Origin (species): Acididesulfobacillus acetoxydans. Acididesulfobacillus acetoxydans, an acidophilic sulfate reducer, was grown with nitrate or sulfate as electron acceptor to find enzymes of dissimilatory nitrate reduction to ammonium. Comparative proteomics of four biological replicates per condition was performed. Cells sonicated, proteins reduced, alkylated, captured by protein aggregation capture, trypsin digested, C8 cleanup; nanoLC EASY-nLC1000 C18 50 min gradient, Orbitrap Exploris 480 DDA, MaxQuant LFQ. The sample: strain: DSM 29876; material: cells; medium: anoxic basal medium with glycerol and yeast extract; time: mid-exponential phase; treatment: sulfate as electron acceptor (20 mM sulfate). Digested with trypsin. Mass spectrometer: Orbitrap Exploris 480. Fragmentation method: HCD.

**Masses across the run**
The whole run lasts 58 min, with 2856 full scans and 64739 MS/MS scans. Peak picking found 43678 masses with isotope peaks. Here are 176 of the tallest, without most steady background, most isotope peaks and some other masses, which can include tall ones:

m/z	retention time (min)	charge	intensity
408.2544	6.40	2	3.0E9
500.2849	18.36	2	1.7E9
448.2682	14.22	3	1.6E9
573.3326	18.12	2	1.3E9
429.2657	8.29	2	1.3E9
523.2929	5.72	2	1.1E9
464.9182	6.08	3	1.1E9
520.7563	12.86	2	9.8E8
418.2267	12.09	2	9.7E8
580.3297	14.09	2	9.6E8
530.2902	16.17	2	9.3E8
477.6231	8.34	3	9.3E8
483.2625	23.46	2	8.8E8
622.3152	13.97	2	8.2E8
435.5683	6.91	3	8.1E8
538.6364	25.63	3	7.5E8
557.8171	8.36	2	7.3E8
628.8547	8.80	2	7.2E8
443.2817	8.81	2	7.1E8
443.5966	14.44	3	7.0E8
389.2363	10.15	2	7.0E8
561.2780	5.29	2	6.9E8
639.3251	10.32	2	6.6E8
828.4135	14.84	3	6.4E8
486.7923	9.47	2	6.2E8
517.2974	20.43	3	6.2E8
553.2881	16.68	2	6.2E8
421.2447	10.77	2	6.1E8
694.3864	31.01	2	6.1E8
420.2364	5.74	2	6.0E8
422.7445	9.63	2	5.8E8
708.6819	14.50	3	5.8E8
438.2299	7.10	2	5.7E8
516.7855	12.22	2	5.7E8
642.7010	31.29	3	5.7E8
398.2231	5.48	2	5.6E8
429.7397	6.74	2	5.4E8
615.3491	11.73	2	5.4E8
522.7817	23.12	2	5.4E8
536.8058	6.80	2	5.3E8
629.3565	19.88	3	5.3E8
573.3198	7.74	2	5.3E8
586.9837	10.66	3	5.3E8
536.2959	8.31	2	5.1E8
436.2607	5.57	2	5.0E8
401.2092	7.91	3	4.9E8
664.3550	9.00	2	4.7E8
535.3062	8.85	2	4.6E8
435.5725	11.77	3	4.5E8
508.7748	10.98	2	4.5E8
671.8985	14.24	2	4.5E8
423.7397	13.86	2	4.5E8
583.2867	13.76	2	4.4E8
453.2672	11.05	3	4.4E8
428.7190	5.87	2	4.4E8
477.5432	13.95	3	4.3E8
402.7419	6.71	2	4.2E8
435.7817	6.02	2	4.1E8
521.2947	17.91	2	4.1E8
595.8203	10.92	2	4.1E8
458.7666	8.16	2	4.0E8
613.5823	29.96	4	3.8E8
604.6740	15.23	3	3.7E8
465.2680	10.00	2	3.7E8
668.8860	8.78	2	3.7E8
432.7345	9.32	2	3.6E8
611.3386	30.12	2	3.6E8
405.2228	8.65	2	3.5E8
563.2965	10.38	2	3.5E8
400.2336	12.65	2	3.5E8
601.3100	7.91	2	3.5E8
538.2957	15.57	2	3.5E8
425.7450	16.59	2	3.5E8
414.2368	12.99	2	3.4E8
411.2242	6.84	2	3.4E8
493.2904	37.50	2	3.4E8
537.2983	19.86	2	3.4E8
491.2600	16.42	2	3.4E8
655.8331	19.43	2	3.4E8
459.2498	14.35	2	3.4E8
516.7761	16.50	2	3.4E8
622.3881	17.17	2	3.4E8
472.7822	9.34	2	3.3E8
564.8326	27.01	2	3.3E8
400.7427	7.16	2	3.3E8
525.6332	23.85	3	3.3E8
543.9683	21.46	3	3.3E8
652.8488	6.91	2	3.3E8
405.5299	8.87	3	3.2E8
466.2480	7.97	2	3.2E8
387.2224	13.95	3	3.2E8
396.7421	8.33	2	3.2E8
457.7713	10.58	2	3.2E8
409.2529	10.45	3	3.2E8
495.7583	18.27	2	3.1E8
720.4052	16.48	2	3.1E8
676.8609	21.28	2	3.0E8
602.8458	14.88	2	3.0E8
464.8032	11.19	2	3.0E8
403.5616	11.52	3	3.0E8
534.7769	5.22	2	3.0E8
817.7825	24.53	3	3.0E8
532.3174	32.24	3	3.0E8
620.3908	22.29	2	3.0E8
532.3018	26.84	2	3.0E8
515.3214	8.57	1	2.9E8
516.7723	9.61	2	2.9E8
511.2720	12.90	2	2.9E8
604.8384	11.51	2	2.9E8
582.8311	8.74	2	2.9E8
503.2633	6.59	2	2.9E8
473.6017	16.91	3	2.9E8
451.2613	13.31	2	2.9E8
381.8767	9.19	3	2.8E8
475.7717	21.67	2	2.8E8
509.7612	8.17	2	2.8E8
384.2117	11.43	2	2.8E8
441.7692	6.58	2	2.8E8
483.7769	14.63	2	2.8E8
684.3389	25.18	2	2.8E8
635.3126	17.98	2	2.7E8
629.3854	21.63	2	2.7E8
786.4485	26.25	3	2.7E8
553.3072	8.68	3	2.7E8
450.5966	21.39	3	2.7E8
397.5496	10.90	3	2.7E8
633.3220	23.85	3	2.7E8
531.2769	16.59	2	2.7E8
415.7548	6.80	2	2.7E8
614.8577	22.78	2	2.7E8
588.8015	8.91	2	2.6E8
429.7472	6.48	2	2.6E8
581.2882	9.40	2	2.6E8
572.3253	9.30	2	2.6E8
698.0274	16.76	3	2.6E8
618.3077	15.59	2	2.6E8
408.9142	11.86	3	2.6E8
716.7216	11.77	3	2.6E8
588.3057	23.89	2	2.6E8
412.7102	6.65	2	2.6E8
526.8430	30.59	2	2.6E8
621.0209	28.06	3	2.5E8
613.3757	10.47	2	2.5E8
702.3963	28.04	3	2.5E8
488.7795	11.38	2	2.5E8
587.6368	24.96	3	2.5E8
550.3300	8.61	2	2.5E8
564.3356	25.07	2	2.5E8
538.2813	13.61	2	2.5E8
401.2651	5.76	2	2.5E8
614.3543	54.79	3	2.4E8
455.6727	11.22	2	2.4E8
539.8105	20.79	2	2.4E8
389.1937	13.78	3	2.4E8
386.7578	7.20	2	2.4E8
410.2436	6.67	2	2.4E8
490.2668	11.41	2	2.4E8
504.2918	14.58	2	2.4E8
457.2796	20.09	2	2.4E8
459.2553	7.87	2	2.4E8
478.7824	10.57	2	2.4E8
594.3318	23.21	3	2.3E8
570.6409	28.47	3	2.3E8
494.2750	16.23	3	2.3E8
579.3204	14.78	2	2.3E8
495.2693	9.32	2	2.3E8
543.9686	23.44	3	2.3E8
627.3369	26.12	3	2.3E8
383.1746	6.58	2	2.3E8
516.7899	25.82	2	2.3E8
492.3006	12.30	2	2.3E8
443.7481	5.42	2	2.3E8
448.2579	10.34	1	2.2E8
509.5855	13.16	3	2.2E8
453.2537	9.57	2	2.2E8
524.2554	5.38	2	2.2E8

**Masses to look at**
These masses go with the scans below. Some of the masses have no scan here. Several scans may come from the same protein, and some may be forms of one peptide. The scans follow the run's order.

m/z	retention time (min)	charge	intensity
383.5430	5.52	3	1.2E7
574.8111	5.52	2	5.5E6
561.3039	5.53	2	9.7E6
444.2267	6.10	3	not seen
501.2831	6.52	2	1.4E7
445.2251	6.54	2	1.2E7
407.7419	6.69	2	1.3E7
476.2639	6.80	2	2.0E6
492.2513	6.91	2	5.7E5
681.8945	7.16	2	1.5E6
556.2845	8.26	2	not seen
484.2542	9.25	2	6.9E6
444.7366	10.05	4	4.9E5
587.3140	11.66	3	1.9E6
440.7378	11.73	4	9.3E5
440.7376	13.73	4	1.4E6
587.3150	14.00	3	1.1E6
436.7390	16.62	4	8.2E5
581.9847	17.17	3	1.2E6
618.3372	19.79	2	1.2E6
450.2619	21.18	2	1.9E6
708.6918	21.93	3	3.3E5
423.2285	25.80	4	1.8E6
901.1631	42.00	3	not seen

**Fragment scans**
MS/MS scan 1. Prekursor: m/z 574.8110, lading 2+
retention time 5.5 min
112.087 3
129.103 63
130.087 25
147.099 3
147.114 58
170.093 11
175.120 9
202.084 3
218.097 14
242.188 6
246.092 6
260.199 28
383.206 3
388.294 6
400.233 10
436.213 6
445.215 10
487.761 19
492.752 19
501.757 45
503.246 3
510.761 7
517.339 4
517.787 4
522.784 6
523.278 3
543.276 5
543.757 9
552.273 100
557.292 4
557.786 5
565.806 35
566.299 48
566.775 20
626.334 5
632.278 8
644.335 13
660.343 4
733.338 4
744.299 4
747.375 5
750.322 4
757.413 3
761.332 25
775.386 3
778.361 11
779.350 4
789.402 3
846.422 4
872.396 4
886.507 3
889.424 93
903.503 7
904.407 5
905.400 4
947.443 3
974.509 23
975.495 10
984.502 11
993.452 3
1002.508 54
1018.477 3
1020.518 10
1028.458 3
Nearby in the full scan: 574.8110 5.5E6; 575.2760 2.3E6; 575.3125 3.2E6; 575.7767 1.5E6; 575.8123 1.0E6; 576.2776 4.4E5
Fragment assignments: 147.11 (y1); 260.20 (y2); 388.29 (y3); 517.34 (y4); 517.79 (y8++); 246.09 (b2); 503.25 (b4); 632.28 (b5); 761.33 (b6); 889.42 (b7); 445.22 (b7++); 1002.51 (b8); 501.76 (b8++); 129.10 (y1-H2O); 130.09 (y1-NH3); 242.19 (y2-H2O); 886.51 (y7-NH3); 744.30 (b6-NH3); 872.40 (b7-NH3); 436.21 (b7-H2O++); 984.50 (b8-H2O); 492.75 (b8-H2O++); 218.10 (a2); 733.34 (a6); 974.51 (a8); 565.81 (prec-H2O++); 566.30 (prec-NH3++); 112.09 (R-NH3 immonium)
Candidate peptides:
1. NMTREEKIK | secure, 99%
From: Uncharacterized protein (DEACI_1936, A0A8S0Y2X2)

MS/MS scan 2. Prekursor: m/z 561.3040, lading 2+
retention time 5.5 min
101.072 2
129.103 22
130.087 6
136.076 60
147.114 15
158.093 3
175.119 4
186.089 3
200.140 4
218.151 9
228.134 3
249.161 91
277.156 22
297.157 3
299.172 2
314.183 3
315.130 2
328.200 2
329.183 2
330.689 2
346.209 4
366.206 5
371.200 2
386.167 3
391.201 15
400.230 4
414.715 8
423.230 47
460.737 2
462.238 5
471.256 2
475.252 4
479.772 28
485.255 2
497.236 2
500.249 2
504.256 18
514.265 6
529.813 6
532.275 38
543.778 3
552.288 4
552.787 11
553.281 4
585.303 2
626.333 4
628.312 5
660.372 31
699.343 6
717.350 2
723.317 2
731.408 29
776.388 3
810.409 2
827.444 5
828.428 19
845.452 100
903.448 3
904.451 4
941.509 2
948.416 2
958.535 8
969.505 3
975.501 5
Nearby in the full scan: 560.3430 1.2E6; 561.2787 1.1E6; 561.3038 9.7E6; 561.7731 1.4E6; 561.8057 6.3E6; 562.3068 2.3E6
Fragment assignments: 147.11 (y1); 218.15 (y2); 346.21 (y3); 475.25 (y4); 532.28 (y5); 660.37 (y6); 330.69 (y6++); 731.41 (y7); 366.21 (y7++); 845.45 (y8); 423.23 (y8++); 958.54 (y9); 479.77 (y9++); 277.16 (b2); 391.20 (b3); 462.24 (b4); 904.45 (b8); 975.50 (b9); 129.10 (y1-H2O); 130.09 (y1-NH3); 200.14 (y2-H2O); 328.20 (y3-H2O); 329.18 (y3-NH3); 514.27 (y5-H2O); 827.44 (y8-H2O); 828.43 (y8-NH3); 414.72 (y8-NH3++); 941.51 (y9-NH3); 471.26 (y9-NH3++); 249.16 (a2); 552.79 (prec-NH3++); 158.09 (internal NA-CO); 186.09 (internal NA); 228.13 (internal IN); 299.17 (internal INA); 314.18 (internal NAK); 315.13 (internal GEQ); 386.17 (internal GEQA); 101.07 (Q immonium); 136.08 (Y immonium)
Candidate peptides:
1. YINAKGEQAK | secure, 99%
From: Uncharacterized protein (DEACI_1936, A0A8S0Y2X2)

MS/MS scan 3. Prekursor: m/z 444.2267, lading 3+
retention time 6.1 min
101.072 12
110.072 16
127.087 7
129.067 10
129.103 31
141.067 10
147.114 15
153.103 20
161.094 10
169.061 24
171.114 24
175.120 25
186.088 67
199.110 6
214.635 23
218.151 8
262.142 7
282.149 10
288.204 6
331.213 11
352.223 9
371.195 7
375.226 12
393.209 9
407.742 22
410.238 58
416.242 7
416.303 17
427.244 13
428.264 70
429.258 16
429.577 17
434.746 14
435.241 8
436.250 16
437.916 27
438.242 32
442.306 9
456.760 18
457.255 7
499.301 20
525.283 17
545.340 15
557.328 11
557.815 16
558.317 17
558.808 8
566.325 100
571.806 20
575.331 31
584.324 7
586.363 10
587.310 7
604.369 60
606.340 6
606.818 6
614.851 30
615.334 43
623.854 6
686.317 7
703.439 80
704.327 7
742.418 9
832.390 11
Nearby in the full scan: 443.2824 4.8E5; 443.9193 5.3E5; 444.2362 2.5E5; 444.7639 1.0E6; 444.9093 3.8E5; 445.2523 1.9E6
Fragment assignments: 175.12 (y1); 331.21 (y3); 428.26 (y4); 214.64 (y4++); 499.30 (y5); 571.81 (y10++); 704.33 (b6); 832.39 (b7); 606.82 (y11-NH3++); 686.32 (b6-H2O); 161.09 (a2); 101.07 (Q immonium)
Candidate peptides:
1. TSERETQAPGVR | probable, 90%
From: histidine kinase (DEACI_0137, A0A8S0WVD4)

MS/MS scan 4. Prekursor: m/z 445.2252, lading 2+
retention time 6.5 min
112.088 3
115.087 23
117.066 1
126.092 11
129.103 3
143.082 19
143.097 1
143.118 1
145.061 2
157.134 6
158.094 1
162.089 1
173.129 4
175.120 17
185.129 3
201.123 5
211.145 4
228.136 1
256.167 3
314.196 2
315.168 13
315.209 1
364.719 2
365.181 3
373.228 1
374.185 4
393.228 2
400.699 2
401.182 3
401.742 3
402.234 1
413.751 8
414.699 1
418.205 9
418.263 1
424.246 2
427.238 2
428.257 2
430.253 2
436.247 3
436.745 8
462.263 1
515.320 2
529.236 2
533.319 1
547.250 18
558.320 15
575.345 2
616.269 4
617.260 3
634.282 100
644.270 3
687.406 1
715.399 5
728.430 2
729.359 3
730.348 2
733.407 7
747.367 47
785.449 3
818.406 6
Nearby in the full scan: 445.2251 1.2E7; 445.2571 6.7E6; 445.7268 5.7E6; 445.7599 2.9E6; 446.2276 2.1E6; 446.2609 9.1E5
Fragment assignments: 175.12 (y1); 418.21 (y3); 547.25 (y4); 634.28 (y5); 747.37 (y6); 374.19 (y6++); 818.41 (y7); 143.08 (b2); 256.17 (b3); 158.09 (y1-NH3); 401.18 (y3-NH3); 529.24 (y4-H2O); 616.27 (y5-H2O); 617.26 (y5-NH3); 729.36 (y6-H2O); 365.18 (y6-H2O++); 400.70 (y7-H2O++); 115.09 (a2); 157.13 (internal AL-CO); 173.13 (internal LS-CO); 185.13 (internal AL); 201.12 (internal LS); 112.09 (R-NH3 immonium)
Candidate peptides:
1. AALSENER | secure, 99%
From: 5-formyltetrahydrofolate cyclo-ligase (DEACI_0617, A0A8S0X4D3)

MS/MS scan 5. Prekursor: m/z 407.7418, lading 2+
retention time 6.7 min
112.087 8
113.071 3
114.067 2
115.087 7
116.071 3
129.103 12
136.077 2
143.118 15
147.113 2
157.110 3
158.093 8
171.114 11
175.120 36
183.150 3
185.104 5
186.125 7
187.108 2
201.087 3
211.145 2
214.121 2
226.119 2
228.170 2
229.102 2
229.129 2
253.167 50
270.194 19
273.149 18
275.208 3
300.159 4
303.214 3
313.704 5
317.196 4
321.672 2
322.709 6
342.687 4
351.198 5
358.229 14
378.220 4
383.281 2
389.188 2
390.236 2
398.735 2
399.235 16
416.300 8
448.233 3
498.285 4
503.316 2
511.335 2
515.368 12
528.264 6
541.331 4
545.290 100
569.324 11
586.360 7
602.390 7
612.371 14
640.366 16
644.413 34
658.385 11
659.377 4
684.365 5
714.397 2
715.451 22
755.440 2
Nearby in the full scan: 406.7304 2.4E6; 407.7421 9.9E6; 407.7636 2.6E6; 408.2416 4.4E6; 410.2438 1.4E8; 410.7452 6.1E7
Fragment assignments: 175.12 (y1); 317.20 (y3); 448.23 (y4); 545.29 (y5); 273.15 (y5++); 351.20 (y6++); 270.19 (b2); 498.29 (b4); 569.32 (b5); 640.37 (b6); 157.11 (y1-H2O); 158.09 (y1-NH3); 229.13 (y2-NH3); 528.26 (y5-NH3); 684.37 (y6-NH3); 342.69 (y6-NH3++); 253.17 (b2-NH3); 541.33 (a5); 612.37 (a6); 398.74 (prec-H2O++); 399.24 (prec-NH3++); 229.10 (internal PM); 112.09 (R-NH3 immonium)
Candidate peptides:
1. LRPMAAR | secure, 98%
From: 5-formyltetrahydrofolate cyclo-ligase (DEACI_0617, A0A8S0X4D3)

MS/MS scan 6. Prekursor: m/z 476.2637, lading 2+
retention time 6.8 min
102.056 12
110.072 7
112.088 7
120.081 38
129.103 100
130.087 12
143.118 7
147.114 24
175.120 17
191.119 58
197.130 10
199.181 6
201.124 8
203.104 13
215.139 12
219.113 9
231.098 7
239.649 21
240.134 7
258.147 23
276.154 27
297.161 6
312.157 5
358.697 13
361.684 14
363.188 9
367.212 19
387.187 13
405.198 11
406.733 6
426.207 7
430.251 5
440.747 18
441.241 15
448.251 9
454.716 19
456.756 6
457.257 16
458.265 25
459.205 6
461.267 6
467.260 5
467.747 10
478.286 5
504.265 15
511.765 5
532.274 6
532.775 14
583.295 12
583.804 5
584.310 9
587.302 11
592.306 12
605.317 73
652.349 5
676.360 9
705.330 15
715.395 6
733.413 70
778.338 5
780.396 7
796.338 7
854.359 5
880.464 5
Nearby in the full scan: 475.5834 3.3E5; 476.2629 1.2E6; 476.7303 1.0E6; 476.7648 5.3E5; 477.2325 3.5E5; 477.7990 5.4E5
Fragment assignments: 147.11 (y1); 276.15 (y2); 405.20 (y3); 504.27 (y4); 605.32 (y5); 733.41 (y6); 367.21 (y6++); 880.46 (y7); 440.75 (y7++); 219.11 (b2); 448.25 (b4); 676.36 (b6); 129.10 (y1-H2O); 130.09 (y1-NH3); 258.15 (y2-H2O); 387.19 (y3-H2O); 587.30 (y5-H2O); 715.40 (y6-H2O); 358.70 (y6-NH3++); 430.25 (b4-H2O); 191.12 (a2); 467.26 (prec-H2O++); 467.75 (prec-NH3++); 201.12 (internal TV); 459.21 (internal TVEE); 102.06 (E immonium); 120.08 (F immonium)
Candidate peptides:
1. AFKTVEEK | secure, 99%
From: alanine--glyoxylate transaminase (DEACI_1374, A0A8S0XBC2)

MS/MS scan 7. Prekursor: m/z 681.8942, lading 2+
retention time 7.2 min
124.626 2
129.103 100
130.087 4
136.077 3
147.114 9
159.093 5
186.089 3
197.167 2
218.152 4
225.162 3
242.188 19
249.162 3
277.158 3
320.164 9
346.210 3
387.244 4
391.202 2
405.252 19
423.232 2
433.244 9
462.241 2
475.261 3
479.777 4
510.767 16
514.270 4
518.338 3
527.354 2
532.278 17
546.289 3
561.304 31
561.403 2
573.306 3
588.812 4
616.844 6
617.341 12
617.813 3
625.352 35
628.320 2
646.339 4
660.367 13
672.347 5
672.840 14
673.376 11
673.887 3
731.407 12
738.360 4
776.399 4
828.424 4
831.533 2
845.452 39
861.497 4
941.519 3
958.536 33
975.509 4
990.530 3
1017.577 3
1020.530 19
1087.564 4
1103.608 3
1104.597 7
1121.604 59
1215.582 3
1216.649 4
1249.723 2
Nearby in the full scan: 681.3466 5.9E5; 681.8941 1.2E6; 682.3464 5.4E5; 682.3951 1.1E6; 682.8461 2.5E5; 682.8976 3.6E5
Against scan 2, this peptide measures about 241.18 Da heavier. Shared peaks include scan 2's y3, y5, y6, y7, y8, y8++, y9 and y9++. Shifted by that mass: that scan's b2 to 518.34 (b4 here).
Fragment assignments: 147.11 (y1); 218.15 (y2); 346.21 (y3); 532.28 (y5); 660.37 (y6); 731.41 (y7); 845.45 (y8); 423.23 (y8++); 958.54 (y9); 479.78 (y9++); 1121.60 (y10); 561.30 (y10++); 625.35 (y11++); 242.19 (b2); 405.25 (b3); 518.34 (b4); 1017.58 (b9); 129.10 (y1-H2O); 130.09 (y1-NH3); 514.27 (y5-H2O); 828.42 (y8-NH3); 941.52 (y9-NH3); 616.84 (y11-NH3++); 225.16 (b2-NH3); 387.24 (b3-H2O); 673.38 (prec-NH3++); 186.09 (internal NA); 249.16 (internal YI-CO); 277.16 (internal YI); 391.20 (internal YIN); 462.24 (internal YINA); 136.08 (Y immonium)
Candidate peptides:
1. IKYINAKGEQAK | secure, 99%
From: Uncharacterized protein (DEACI_1936, A0A8S0Y2X2)

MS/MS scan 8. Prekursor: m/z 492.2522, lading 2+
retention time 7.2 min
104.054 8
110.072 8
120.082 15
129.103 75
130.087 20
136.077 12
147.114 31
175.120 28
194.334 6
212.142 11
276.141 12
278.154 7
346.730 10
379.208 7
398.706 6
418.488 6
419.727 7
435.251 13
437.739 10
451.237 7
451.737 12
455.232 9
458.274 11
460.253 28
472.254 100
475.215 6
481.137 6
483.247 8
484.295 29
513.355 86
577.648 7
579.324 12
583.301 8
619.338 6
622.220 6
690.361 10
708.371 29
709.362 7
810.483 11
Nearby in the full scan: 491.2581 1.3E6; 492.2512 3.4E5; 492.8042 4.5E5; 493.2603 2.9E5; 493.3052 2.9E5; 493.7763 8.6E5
Fragment assignments: 147.11 (y1); 278.15 (y2); 379.21 (y3); 579.32 (y5); 708.37 (y6); 276.14 (b2); 129.10 (y1-H2O); 130.09 (y1-NH3); 690.36 (y6-H2O); 212.14 (b2-CH4SO); 460.25 (prec-CH4SO++); 483.25 (prec-H2O++); 104.05 (M immonium)
Candidate peptides:
1. M(+15.99)KESLTMK | secure, 99%
From: Uncharacterized protein (DEACI_1936, A0A8S0Y2X2)

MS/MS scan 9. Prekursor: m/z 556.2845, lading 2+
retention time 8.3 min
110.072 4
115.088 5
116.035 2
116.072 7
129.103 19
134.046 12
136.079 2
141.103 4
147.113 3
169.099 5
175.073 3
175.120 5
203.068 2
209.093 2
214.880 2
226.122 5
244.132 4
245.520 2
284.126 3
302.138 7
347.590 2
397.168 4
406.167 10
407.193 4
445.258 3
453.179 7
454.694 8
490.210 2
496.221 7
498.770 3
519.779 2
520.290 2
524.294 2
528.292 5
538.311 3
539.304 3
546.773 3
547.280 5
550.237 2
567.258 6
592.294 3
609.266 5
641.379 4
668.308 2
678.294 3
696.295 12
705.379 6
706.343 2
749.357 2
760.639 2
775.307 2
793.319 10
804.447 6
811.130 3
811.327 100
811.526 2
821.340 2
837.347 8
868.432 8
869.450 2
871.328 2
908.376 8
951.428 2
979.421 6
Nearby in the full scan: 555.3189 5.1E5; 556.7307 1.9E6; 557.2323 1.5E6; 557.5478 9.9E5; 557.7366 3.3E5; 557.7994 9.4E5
Fragment assignments: 175.12 (y1); 445.26 (y4); 592.29 (y5); 705.38 (y6); 868.43 (y7); 498.77 (y8++); 244.13 (b2); 407.19 (b3); 520.29 (b4); 528.29 (y5-CH4SO); 641.38 (y6-CH4SO); 804.45 (y7-CH4SO); 226.12 (b2-H2O); 547.28 (prec-H2O++); 136.08 (Y immonium)
Candidate peptides:
1. DKYLM(+15.99)AQAR | probable, 90%
From: alanine--glyoxylate transaminase (DEACI_1374, A0A8S0XBC2)
Apparently also in the isolation window: DSGVHAEDPAD, charge 2, m/z 556.73; its peaks: 134.05 (y1); 203.07 (b2); 302.14 (y3); 496.22 (b5); 567.26 (b6); 696.30 (b7); 811.33 (b8); 908.38 (b9); 979.42 (b10)

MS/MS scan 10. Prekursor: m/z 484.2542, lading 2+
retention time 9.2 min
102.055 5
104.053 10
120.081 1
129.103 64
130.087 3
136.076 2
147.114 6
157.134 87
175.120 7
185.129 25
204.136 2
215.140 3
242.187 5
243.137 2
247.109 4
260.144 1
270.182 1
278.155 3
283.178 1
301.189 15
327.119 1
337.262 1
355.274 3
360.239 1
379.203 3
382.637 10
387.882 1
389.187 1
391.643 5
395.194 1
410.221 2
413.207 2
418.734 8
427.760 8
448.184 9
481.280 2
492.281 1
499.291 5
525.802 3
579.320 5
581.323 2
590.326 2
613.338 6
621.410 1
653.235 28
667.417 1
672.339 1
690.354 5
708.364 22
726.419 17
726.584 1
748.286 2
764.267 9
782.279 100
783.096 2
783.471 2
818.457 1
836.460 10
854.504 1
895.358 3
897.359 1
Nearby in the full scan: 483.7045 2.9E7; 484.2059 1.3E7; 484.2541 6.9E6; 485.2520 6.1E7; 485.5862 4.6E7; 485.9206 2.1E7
Against scan 8, this peptide measures about 16.00 Da lighter. Recurring here: that scan's y1, y2, y3, y5 and y6. Moved by the same mass: scan 8's b2 to 260.14.
Fragment assignments: 147.11 (y1); 278.16 (y2); 379.20 (y3); 579.32 (y5); 708.36 (y6); 836.46 (y7); 418.73 (y7++); 260.14 (b2); 389.19 (b3); 690.35 (b6); 129.10 (y1-H2O); 130.09 (y1-NH3); 818.46 (y7-H2O); 410.22 (y7-NH3++); 672.34 (b6-H2O); 102.06 (E immonium); 104.05 (M immonium)
Candidate peptides:
1. MKESLTMK | secure, 99%
From: Uncharacterized protein (DEACI_1936, A0A8S0Y2X2)
Apparently also in the isolation window: LKLNPTPGK, charge 2, m/z 484.30; its peaks: 204.14 (y2); 242.19 (b2); 301.19 (y3); 355.27 (b3); 499.29 (y5); 613.34 (y6); 667.42 (b6); 726.42 (y7)

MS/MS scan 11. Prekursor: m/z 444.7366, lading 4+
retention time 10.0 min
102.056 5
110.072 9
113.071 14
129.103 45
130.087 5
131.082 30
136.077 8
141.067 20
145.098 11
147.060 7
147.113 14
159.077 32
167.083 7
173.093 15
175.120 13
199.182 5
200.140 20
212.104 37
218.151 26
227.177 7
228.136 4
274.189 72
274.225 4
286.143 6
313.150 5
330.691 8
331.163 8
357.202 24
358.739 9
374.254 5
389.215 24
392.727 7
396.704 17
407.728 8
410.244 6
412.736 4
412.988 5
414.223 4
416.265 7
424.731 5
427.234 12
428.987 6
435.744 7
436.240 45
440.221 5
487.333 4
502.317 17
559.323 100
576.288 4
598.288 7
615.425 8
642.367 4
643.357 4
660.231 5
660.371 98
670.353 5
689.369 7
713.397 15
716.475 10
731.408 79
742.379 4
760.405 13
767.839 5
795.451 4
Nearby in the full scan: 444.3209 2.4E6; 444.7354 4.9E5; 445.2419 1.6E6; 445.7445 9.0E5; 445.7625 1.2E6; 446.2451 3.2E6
Fragment assignments: 175.12 (y1); 416.27 (y3); 795.45 (y6); 389.22 (y6-H2O++); 742.38 (y12-NH3++); 102.06 (E immonium); 110.07 (H immonium)
Candidate peptides:
1. M(+15.99)KESLTM(+15.99)KEIHQIR | uncertain, 40%
2. other | uncertain, 60%
From: Uncharacterized protein (DEACI_1936, A0A8S0Y2X2), if the peptide is right

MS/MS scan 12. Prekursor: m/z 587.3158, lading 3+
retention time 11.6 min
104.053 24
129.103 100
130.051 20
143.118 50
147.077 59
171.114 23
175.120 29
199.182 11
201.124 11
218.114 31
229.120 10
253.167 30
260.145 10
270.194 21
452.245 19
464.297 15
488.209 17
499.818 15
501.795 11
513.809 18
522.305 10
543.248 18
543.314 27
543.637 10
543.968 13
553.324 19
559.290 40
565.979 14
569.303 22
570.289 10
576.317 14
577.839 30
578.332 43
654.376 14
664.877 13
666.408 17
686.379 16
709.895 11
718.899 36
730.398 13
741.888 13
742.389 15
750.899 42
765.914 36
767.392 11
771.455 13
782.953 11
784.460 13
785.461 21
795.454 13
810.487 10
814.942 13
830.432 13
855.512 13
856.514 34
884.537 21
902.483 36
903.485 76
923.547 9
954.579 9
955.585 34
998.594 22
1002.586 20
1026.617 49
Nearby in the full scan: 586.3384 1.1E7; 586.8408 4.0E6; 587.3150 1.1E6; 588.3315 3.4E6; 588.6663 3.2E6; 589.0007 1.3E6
Fragment assignments: 175.12 (y1); 553.32 (y4); 666.41 (y5); 795.45 (y6); 923.55 (y7); 686.38 (y11++); 750.90 (y12++); 814.94 (y13++); 543.64 (y13+++); 260.15 (b2); 270.19 (y2-H2O); 654.38 (y11-CH4SO++); 718.90 (y12-CH4SO++); 741.89 (y12-H2O++); 742.39 (y12-NH3++); 782.95 (y13-CH4SO++); 565.98 (prec-CH4SO+++); 104.05 (M immonium); 543.97 (y13+++ M+1)
Candidate peptides:
1. MKESLTM(+15.99)KEIHQIR | secure, 99%
From: Uncharacterized protein (DEACI_1936, A0A8S0Y2X2)

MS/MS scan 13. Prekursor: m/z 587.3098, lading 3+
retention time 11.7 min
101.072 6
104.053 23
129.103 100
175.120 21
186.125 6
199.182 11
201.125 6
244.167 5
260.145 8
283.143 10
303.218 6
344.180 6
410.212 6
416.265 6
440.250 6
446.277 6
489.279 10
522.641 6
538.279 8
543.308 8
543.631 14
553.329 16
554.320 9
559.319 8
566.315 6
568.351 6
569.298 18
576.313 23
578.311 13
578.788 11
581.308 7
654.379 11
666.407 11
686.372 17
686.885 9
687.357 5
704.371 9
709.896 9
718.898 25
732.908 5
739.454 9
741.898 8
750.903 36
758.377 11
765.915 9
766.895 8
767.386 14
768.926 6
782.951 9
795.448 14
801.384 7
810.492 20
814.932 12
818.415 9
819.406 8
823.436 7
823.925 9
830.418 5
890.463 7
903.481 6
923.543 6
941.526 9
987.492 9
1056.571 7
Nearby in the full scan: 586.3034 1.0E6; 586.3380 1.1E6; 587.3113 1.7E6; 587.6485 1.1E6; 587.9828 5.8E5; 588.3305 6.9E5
Same precursor as scan 12 and at about the same time. Recurring here: that scan's y4, y5, y6, y7, y11++, y12++, y13++ and y13+++.
Fragment assignments: 175.12 (y1); 416.27 (y3); 553.33 (y4); 666.41 (y5); 795.45 (y6); 923.54 (y7); 686.37 (y11++); 750.90 (y12++); 814.93 (y13++); 543.63 (y13+++); 260.15 (b2); 654.38 (y11-CH4SO++); 718.90 (y12-CH4SO++); 741.90 (y12-H2O++); 782.95 (y13-CH4SO++); 581.31 (prec-H2O+++); 101.07 (Q immonium); 104.05 (M immonium)
Candidate peptides:
1. MKESLTM(+15.99)KEIHQIR | probable, 90%
From: Uncharacterized protein (DEACI_1936, A0A8S0Y2X2)

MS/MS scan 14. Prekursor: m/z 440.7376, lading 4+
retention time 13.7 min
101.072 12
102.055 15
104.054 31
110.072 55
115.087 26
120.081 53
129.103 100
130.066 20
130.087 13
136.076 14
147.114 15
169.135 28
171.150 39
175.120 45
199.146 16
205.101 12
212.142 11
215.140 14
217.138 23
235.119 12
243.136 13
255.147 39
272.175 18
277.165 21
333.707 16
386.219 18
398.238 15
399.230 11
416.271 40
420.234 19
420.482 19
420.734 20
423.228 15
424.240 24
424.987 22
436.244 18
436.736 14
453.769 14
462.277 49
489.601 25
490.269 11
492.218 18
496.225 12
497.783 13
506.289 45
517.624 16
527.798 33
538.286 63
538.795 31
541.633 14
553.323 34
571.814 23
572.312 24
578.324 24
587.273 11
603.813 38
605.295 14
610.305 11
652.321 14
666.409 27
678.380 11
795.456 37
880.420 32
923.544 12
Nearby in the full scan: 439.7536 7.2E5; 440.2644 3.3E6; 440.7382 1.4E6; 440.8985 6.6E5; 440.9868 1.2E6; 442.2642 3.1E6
Same neutral mass as scan 12, at another charge, but 2 min later. A modification may sit on another residue here, which would move the fragments between the two sites. The peaks in common include scan 12's y1, y4, y5, y6 and y7.
Fragment assignments: 175.12 (y1); 553.32 (y4); 277.17 (y4++); 666.41 (y5); 333.71 (y5++); 795.46 (y6); 923.54 (y7); 462.28 (y7++); 527.80 (y8++); 578.32 (y9++); 678.38 (y11++); 492.22 (b4); 605.30 (b5); 453.77 (y7-NH3++); 212.14 (b2-CH4SO); 101.07 (Q immonium); 102.06 (E immonium); 104.05 (M immonium); 110.07 (H immonium)
Candidate peptides:
1. M(+15.99)KESLTMKEIHQIR | secure, 99%
From: Uncharacterized protein (DEACI_1936, A0A8S0Y2X2)

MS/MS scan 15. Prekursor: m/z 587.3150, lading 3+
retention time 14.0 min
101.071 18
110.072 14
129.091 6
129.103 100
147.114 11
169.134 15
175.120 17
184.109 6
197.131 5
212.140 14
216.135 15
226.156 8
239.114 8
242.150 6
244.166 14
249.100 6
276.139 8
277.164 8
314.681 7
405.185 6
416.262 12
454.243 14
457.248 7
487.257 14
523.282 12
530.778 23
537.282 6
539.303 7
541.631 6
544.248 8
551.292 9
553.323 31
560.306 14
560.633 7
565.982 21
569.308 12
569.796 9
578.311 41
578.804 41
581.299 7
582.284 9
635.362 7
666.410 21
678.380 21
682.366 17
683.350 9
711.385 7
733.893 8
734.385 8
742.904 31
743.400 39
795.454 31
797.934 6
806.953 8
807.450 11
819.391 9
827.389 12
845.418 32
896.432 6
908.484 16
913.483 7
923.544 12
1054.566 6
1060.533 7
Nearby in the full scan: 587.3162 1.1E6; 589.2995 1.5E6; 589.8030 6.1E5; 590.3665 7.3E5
Same neutral mass as scan 14, in a different charge state and at about the same time. Shared peaks include that scan's y1, y4, y4++, y5, y6, y7, y9++ and y11++.
Fragment assignments: 175.12 (y1); 416.26 (y3); 553.32 (y4); 277.16 (y4++); 666.41 (y5); 795.45 (y6); 923.54 (y7); 578.31 (y9++); 678.38 (y11++); 742.90 (y12++); 806.95 (y13++); 276.14 (b2); 405.19 (b3); 569.31 (y9-H2O++); 569.80 (y9-NH3++); 733.89 (y12-H2O++); 734.39 (y12-NH3++); 797.93 (y13-H2O++); 212.14 (b2-CH4SO); 565.98 (prec-CH4SO+++); 581.30 (prec-H2O+++); 101.07 (Q immonium); 110.07 (H immonium); 743.40 (y12++ M+1); 807.45 (y13++ M+1)
Candidate peptides:
1. M(+15.99)KESLTMKEIHQIR | secure, 99%
From: Uncharacterized protein (DEACI_1936, A0A8S0Y2X2)

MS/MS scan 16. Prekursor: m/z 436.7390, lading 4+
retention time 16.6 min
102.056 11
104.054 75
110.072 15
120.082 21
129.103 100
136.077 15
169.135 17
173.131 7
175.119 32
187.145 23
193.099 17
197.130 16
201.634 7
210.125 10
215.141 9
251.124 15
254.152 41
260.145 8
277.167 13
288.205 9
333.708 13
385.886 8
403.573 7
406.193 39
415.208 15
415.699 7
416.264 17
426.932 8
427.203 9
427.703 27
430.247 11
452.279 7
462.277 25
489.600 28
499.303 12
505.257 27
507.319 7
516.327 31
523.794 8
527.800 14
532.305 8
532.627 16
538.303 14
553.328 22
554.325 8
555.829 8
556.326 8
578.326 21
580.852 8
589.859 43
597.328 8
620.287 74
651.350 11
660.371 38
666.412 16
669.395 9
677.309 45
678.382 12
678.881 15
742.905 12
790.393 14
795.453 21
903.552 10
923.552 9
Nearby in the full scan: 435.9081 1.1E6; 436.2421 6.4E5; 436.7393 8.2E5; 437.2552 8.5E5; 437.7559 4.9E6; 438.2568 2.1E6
Compared with scan 13, the neutral mass is about 15.98 Da lighter. Shared peaks include that scan's b2, y1, y3, y4, y5, y6 and y7. Moved by the same mass, divided by the ion's charge: that scan's y11++ to 678.38, y12++ to 742.91, y13+++ to 538.30.
Fragment assignments: 175.12 (y1); 288.21 (y2); 416.26 (y3); 553.33 (y4); 277.17 (y4++); 666.41 (y5); 333.71 (y5++); 795.45 (y6); 923.55 (y7); 462.28 (y7++); 527.80 (y8++); 578.33 (y9++); 385.89 (y9+++); 678.38 (y11++); 742.91 (y12++); 538.30 (y13+++); 260.15 (b2); 102.06 (E immonium); 104.05 (M immonium); 110.07 (H immonium); 678.88 (y11++ M+1)
Candidate peptides:
1. MKESLTMKEIHQIR | secure, 99%
From: Uncharacterized protein (DEACI_1936, A0A8S0Y2X2)

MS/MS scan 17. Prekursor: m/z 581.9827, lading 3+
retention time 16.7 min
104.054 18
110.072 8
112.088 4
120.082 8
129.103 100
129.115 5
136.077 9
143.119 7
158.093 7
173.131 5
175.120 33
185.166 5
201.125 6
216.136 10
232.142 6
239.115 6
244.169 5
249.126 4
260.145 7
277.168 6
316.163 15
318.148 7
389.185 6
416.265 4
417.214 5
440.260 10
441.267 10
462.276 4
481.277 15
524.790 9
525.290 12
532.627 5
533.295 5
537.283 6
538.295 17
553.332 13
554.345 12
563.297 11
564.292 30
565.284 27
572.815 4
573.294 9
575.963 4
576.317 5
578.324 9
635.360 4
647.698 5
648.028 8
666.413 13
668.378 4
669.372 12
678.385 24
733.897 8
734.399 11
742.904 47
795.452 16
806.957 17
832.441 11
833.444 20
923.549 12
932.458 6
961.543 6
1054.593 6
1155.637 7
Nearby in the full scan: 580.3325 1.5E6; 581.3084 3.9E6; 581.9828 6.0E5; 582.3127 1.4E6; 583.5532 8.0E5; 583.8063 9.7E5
Same neutral mass as scan 16, at another charge and at about the same time. Shared peaks include scan 16's y4++, y5, y6, y7, y7++, y9++, y11++ and y12++.
Fragment assignments: 175.12 (y1); 416.27 (y3); 553.33 (y4); 277.17 (y4++); 666.41 (y5); 795.45 (y6); 923.55 (y7); 462.28 (y7++); 1054.59 (y8); 1155.64 (y9); 578.32 (y9++); 678.39 (y11++); 742.90 (y12++); 806.96 (y13++); 260.15 (b2); 389.19 (b3); 158.09 (y1-NH3); 669.37 (y11-H2O++); 733.90 (y12-H2O++); 734.40 (y12-NH3++); 932.46 (b8-NH3); 104.05 (M immonium); 110.07 (H immonium); 112.09 (R-NH3 immonium); 129.12 (R immonium)
Candidate peptides:
1. MKESLTMKEIHQIR | secure, 99%
From: Uncharacterized protein (DEACI_1936, A0A8S0Y2X2)

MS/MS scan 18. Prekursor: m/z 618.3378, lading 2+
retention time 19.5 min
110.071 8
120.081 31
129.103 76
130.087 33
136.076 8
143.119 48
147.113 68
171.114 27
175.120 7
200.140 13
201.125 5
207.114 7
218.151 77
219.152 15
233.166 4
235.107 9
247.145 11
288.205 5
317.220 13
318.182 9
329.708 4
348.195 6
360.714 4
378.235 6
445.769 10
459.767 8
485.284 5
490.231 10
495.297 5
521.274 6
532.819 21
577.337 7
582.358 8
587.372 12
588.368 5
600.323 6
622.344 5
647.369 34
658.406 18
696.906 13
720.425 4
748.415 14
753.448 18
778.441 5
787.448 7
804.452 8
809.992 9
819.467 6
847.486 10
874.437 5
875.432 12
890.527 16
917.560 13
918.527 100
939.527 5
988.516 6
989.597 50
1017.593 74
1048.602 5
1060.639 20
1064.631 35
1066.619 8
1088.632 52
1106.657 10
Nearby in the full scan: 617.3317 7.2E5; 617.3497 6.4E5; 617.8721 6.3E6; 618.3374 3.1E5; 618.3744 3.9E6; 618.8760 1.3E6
Fragment assignments: none made
Candidate peptides: unidentified
A peptide near this m/z would explain some peaks: AVFIRAPYVAK, charge 2, m/z 617.87; its peaks: 147.11 (y1); 171.11 (b2); 218.15 (y2); 317.22 (y3); 318.18 (b3); 577.34 (y5); 658.41 (b6); 917.56 (y8); 1017.59 (b9); 1064.63 (y9); 1088.63 (b10)

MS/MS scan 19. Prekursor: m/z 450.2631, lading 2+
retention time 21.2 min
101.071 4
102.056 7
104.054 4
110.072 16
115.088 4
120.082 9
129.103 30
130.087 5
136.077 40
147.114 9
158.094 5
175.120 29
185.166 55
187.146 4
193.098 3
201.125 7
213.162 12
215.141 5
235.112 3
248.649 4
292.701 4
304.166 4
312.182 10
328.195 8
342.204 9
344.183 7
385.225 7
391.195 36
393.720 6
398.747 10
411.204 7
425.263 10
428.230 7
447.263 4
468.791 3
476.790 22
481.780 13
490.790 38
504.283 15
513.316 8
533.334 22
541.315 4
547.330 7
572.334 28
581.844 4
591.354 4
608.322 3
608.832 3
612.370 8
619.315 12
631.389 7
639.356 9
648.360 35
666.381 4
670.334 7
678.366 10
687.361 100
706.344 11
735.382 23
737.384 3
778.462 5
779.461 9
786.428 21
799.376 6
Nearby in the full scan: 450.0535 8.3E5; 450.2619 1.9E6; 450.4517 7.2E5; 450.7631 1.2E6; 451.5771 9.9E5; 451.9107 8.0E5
Fragment assignments: 175.12 (y1); 312.18 (y2); 425.26 (y3); 572.33 (y4); 687.36 (y5); 344.18 (y5++); 786.43 (y6); 393.72 (y6++); 213.16 (b2); 158.09 (y1-NH3); 670.33 (y5-NH3); 185.17 (a2); 110.07 (H immonium); 120.08 (F immonium)
Candidate peptides:
1. LVDFLHR | secure, 99%
From: FAD dependent oxidoreductase (DEACI_1004, A0A8S0WWK6)

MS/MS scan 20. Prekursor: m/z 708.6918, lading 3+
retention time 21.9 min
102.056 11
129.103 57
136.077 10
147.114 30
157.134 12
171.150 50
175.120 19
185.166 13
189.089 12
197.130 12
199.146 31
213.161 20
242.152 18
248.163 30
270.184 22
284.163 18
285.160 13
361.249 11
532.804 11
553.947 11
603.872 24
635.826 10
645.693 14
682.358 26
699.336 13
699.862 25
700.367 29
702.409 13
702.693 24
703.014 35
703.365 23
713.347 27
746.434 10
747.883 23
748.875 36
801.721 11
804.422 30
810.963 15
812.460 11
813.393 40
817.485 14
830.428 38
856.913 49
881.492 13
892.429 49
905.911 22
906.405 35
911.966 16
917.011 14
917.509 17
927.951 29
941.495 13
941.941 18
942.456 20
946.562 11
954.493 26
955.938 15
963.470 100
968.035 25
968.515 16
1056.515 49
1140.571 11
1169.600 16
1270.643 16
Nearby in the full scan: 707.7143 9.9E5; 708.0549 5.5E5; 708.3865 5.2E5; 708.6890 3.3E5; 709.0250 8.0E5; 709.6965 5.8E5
Fragment assignments: 175.12 (y1); 748.88 (y14++); 813.39 (y15++); 856.91 (y16++); 892.43 (y17++); 927.95 (y18++); 963.47 (y19++); 199.15 (b2); 270.18 (b3); 171.15 (a2); 702.69 (prec-H2O+++); 703.01 (prec-NH3+++); 242.15 (internal VAA); 285.16 (internal AGGV); 102.06 (E immonium); 136.08 (Y immonium)
Candidate peptides:
1. VVAAASEAGGVVTNGMSEYRR | probable, 90%
From: FAD dependent oxidoreductase (DEACI_1004, A0A8S0WWK6)

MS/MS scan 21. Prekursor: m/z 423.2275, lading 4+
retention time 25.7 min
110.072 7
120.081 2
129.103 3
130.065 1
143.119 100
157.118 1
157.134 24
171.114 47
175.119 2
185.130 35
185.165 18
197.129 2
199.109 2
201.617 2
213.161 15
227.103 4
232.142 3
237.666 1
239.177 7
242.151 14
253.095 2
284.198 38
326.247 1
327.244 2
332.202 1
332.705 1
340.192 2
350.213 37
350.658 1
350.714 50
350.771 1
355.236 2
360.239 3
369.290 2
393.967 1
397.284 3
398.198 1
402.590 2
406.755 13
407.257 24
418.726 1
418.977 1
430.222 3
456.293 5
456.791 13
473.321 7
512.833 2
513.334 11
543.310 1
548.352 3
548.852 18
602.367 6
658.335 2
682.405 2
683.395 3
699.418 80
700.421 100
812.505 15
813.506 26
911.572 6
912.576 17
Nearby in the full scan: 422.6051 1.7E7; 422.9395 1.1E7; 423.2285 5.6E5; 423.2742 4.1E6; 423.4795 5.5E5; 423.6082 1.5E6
Fragment assignments: 340.19 (y3); 430.22 (b3); 543.31 (b4); 658.34 (b5); 398.20 (b6++); 418.73 (prec-H2O++++); 418.98 (prec-NH3++++); 110.07 (H immonium)
Candidate peptides:
1. RSWLDHLKEANIHA | probable, 90%
From: 4Fe-4S ferredoxin iron-sulfur binding domain protein (DEACI_1093, A0A8S0X421)
Apparently also in the isolation window: AVALVLPELKGR, charge 3, m/z 422.61; its peaks: 171.11 (b2); 175.12 (y1); 232.14 (y2); 242.15 (b3); 355.24 (b4); 360.24 (y3); 473.32 (y4); 602.37 (y5); 699.42 (y6); 812.51 (y7); 911.57 (y8)

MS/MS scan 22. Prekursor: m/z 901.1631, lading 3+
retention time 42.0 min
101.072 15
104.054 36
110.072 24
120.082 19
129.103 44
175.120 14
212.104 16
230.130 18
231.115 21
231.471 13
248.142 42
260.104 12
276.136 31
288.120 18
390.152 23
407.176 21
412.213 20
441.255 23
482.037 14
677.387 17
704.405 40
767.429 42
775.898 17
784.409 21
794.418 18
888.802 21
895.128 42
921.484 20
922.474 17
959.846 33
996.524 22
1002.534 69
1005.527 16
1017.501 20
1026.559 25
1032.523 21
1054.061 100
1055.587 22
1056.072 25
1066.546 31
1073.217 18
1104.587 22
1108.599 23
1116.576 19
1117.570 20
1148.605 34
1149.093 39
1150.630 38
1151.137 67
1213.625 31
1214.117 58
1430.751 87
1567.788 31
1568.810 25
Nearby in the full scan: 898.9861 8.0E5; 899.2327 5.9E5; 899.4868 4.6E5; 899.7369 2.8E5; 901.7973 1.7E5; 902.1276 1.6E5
Fragment assignments: none made
Candidate peptides: no confident match

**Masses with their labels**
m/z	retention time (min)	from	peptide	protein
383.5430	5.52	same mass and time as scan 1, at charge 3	NMTREEKIK	Uncharacterized protein (A0A8S0Y2X2)
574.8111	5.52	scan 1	NMTREEKIK	Uncharacterized protein (A0A8S0Y2X2)
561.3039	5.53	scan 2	YINAKGEQAK	Uncharacterized protein (A0A8S0Y2X2)
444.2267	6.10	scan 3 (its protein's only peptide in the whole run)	TSERETQAPGVR	histidine kinase (A0A8S0WVD4) (rests on one peptide)
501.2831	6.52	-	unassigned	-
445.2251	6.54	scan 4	AALSENER	5-formyltetrahydrofolate cyclo-ligase (A0A8S0X4D3)
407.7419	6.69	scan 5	LRPMAAR	5-formyltetrahydrofolate cyclo-ligase (A0A8S0X4D3)
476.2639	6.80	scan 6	AFKTVEEK	alanine--glyoxylate transaminase (A0A8S0XBC2)
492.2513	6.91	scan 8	M(+15.99)KESLTMK	Uncharacterized protein (A0A8S0Y2X2)
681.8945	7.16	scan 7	IKYINAKGEQAK	Uncharacterized protein (A0A8S0Y2X2)
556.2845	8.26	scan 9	DKYLM(+15.99)AQAR	alanine--glyoxylate transaminase (A0A8S0XBC2)
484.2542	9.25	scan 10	MKESLTMK	Uncharacterized protein (A0A8S0Y2X2)
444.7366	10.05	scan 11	M(+15.99)KESLTM(+15.99)KEIHQIR (only a guess)	Uncharacterized protein (A0A8S0Y2X2), if the peptide is right
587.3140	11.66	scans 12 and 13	MKESLTM(+15.99)KEIHQIR	Uncharacterized protein (A0A8S0Y2X2)
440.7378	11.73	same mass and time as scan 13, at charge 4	MKESLTM(+15.99)KEIHQIR	Uncharacterized protein (A0A8S0Y2X2)
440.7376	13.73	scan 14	M(+15.99)KESLTMKEIHQIR	Uncharacterized protein (A0A8S0Y2X2)
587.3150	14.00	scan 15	M(+15.99)KESLTMKEIHQIR	Uncharacterized protein (A0A8S0Y2X2)
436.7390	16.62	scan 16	MKESLTMKEIHQIR	Uncharacterized protein (A0A8S0Y2X2)
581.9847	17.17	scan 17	MKESLTMKEIHQIR	Uncharacterized protein (A0A8S0Y2X2)
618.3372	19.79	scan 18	unassigned	-
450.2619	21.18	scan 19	LVDFLHR	FAD dependent oxidoreductase (A0A8S0WWK6)
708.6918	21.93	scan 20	VVAAASEAGGVVTNGMSEYRR	FAD dependent oxidoreductase (A0A8S0WWK6)
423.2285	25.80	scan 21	RSWLDHLKEANIHA	4Fe-4S ferredoxin iron-sulfur binding domain protein (A0A8S0X421)
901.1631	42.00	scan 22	unassigned	-

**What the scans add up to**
- Scans 1, 2, 7, 8, 10, 12, 13, 14, 15, 16 and 17: 5 peptides of Uncharacterized protein (DEACI_1936, A0A8S0Y2X2). These scans cover residues 2-15 and 24-42 of its 50 residues. Scan 11 may belong here too.
- Scans 4 and 5: 2 peptides of 5-formyltetrahydrofolate cyclo-ligase (DEACI_0617, A0A8S0X4D3). These scans cover residues 16-23 and 149-155 of its 193 residues.
- Scans 6 and 9: 2 peptides of alanine--glyoxylate transaminase (DEACI_1374, A0A8S0XBC2). These scans cover residues 12-20 and 426-433 of its 437 residues.
- Scans 19 and 20: 2 peptides of FAD dependent oxidoreductase (DEACI_1004, A0A8S0WWK6). These scans cover residues 340-360 and 412-418 of its 533 residues.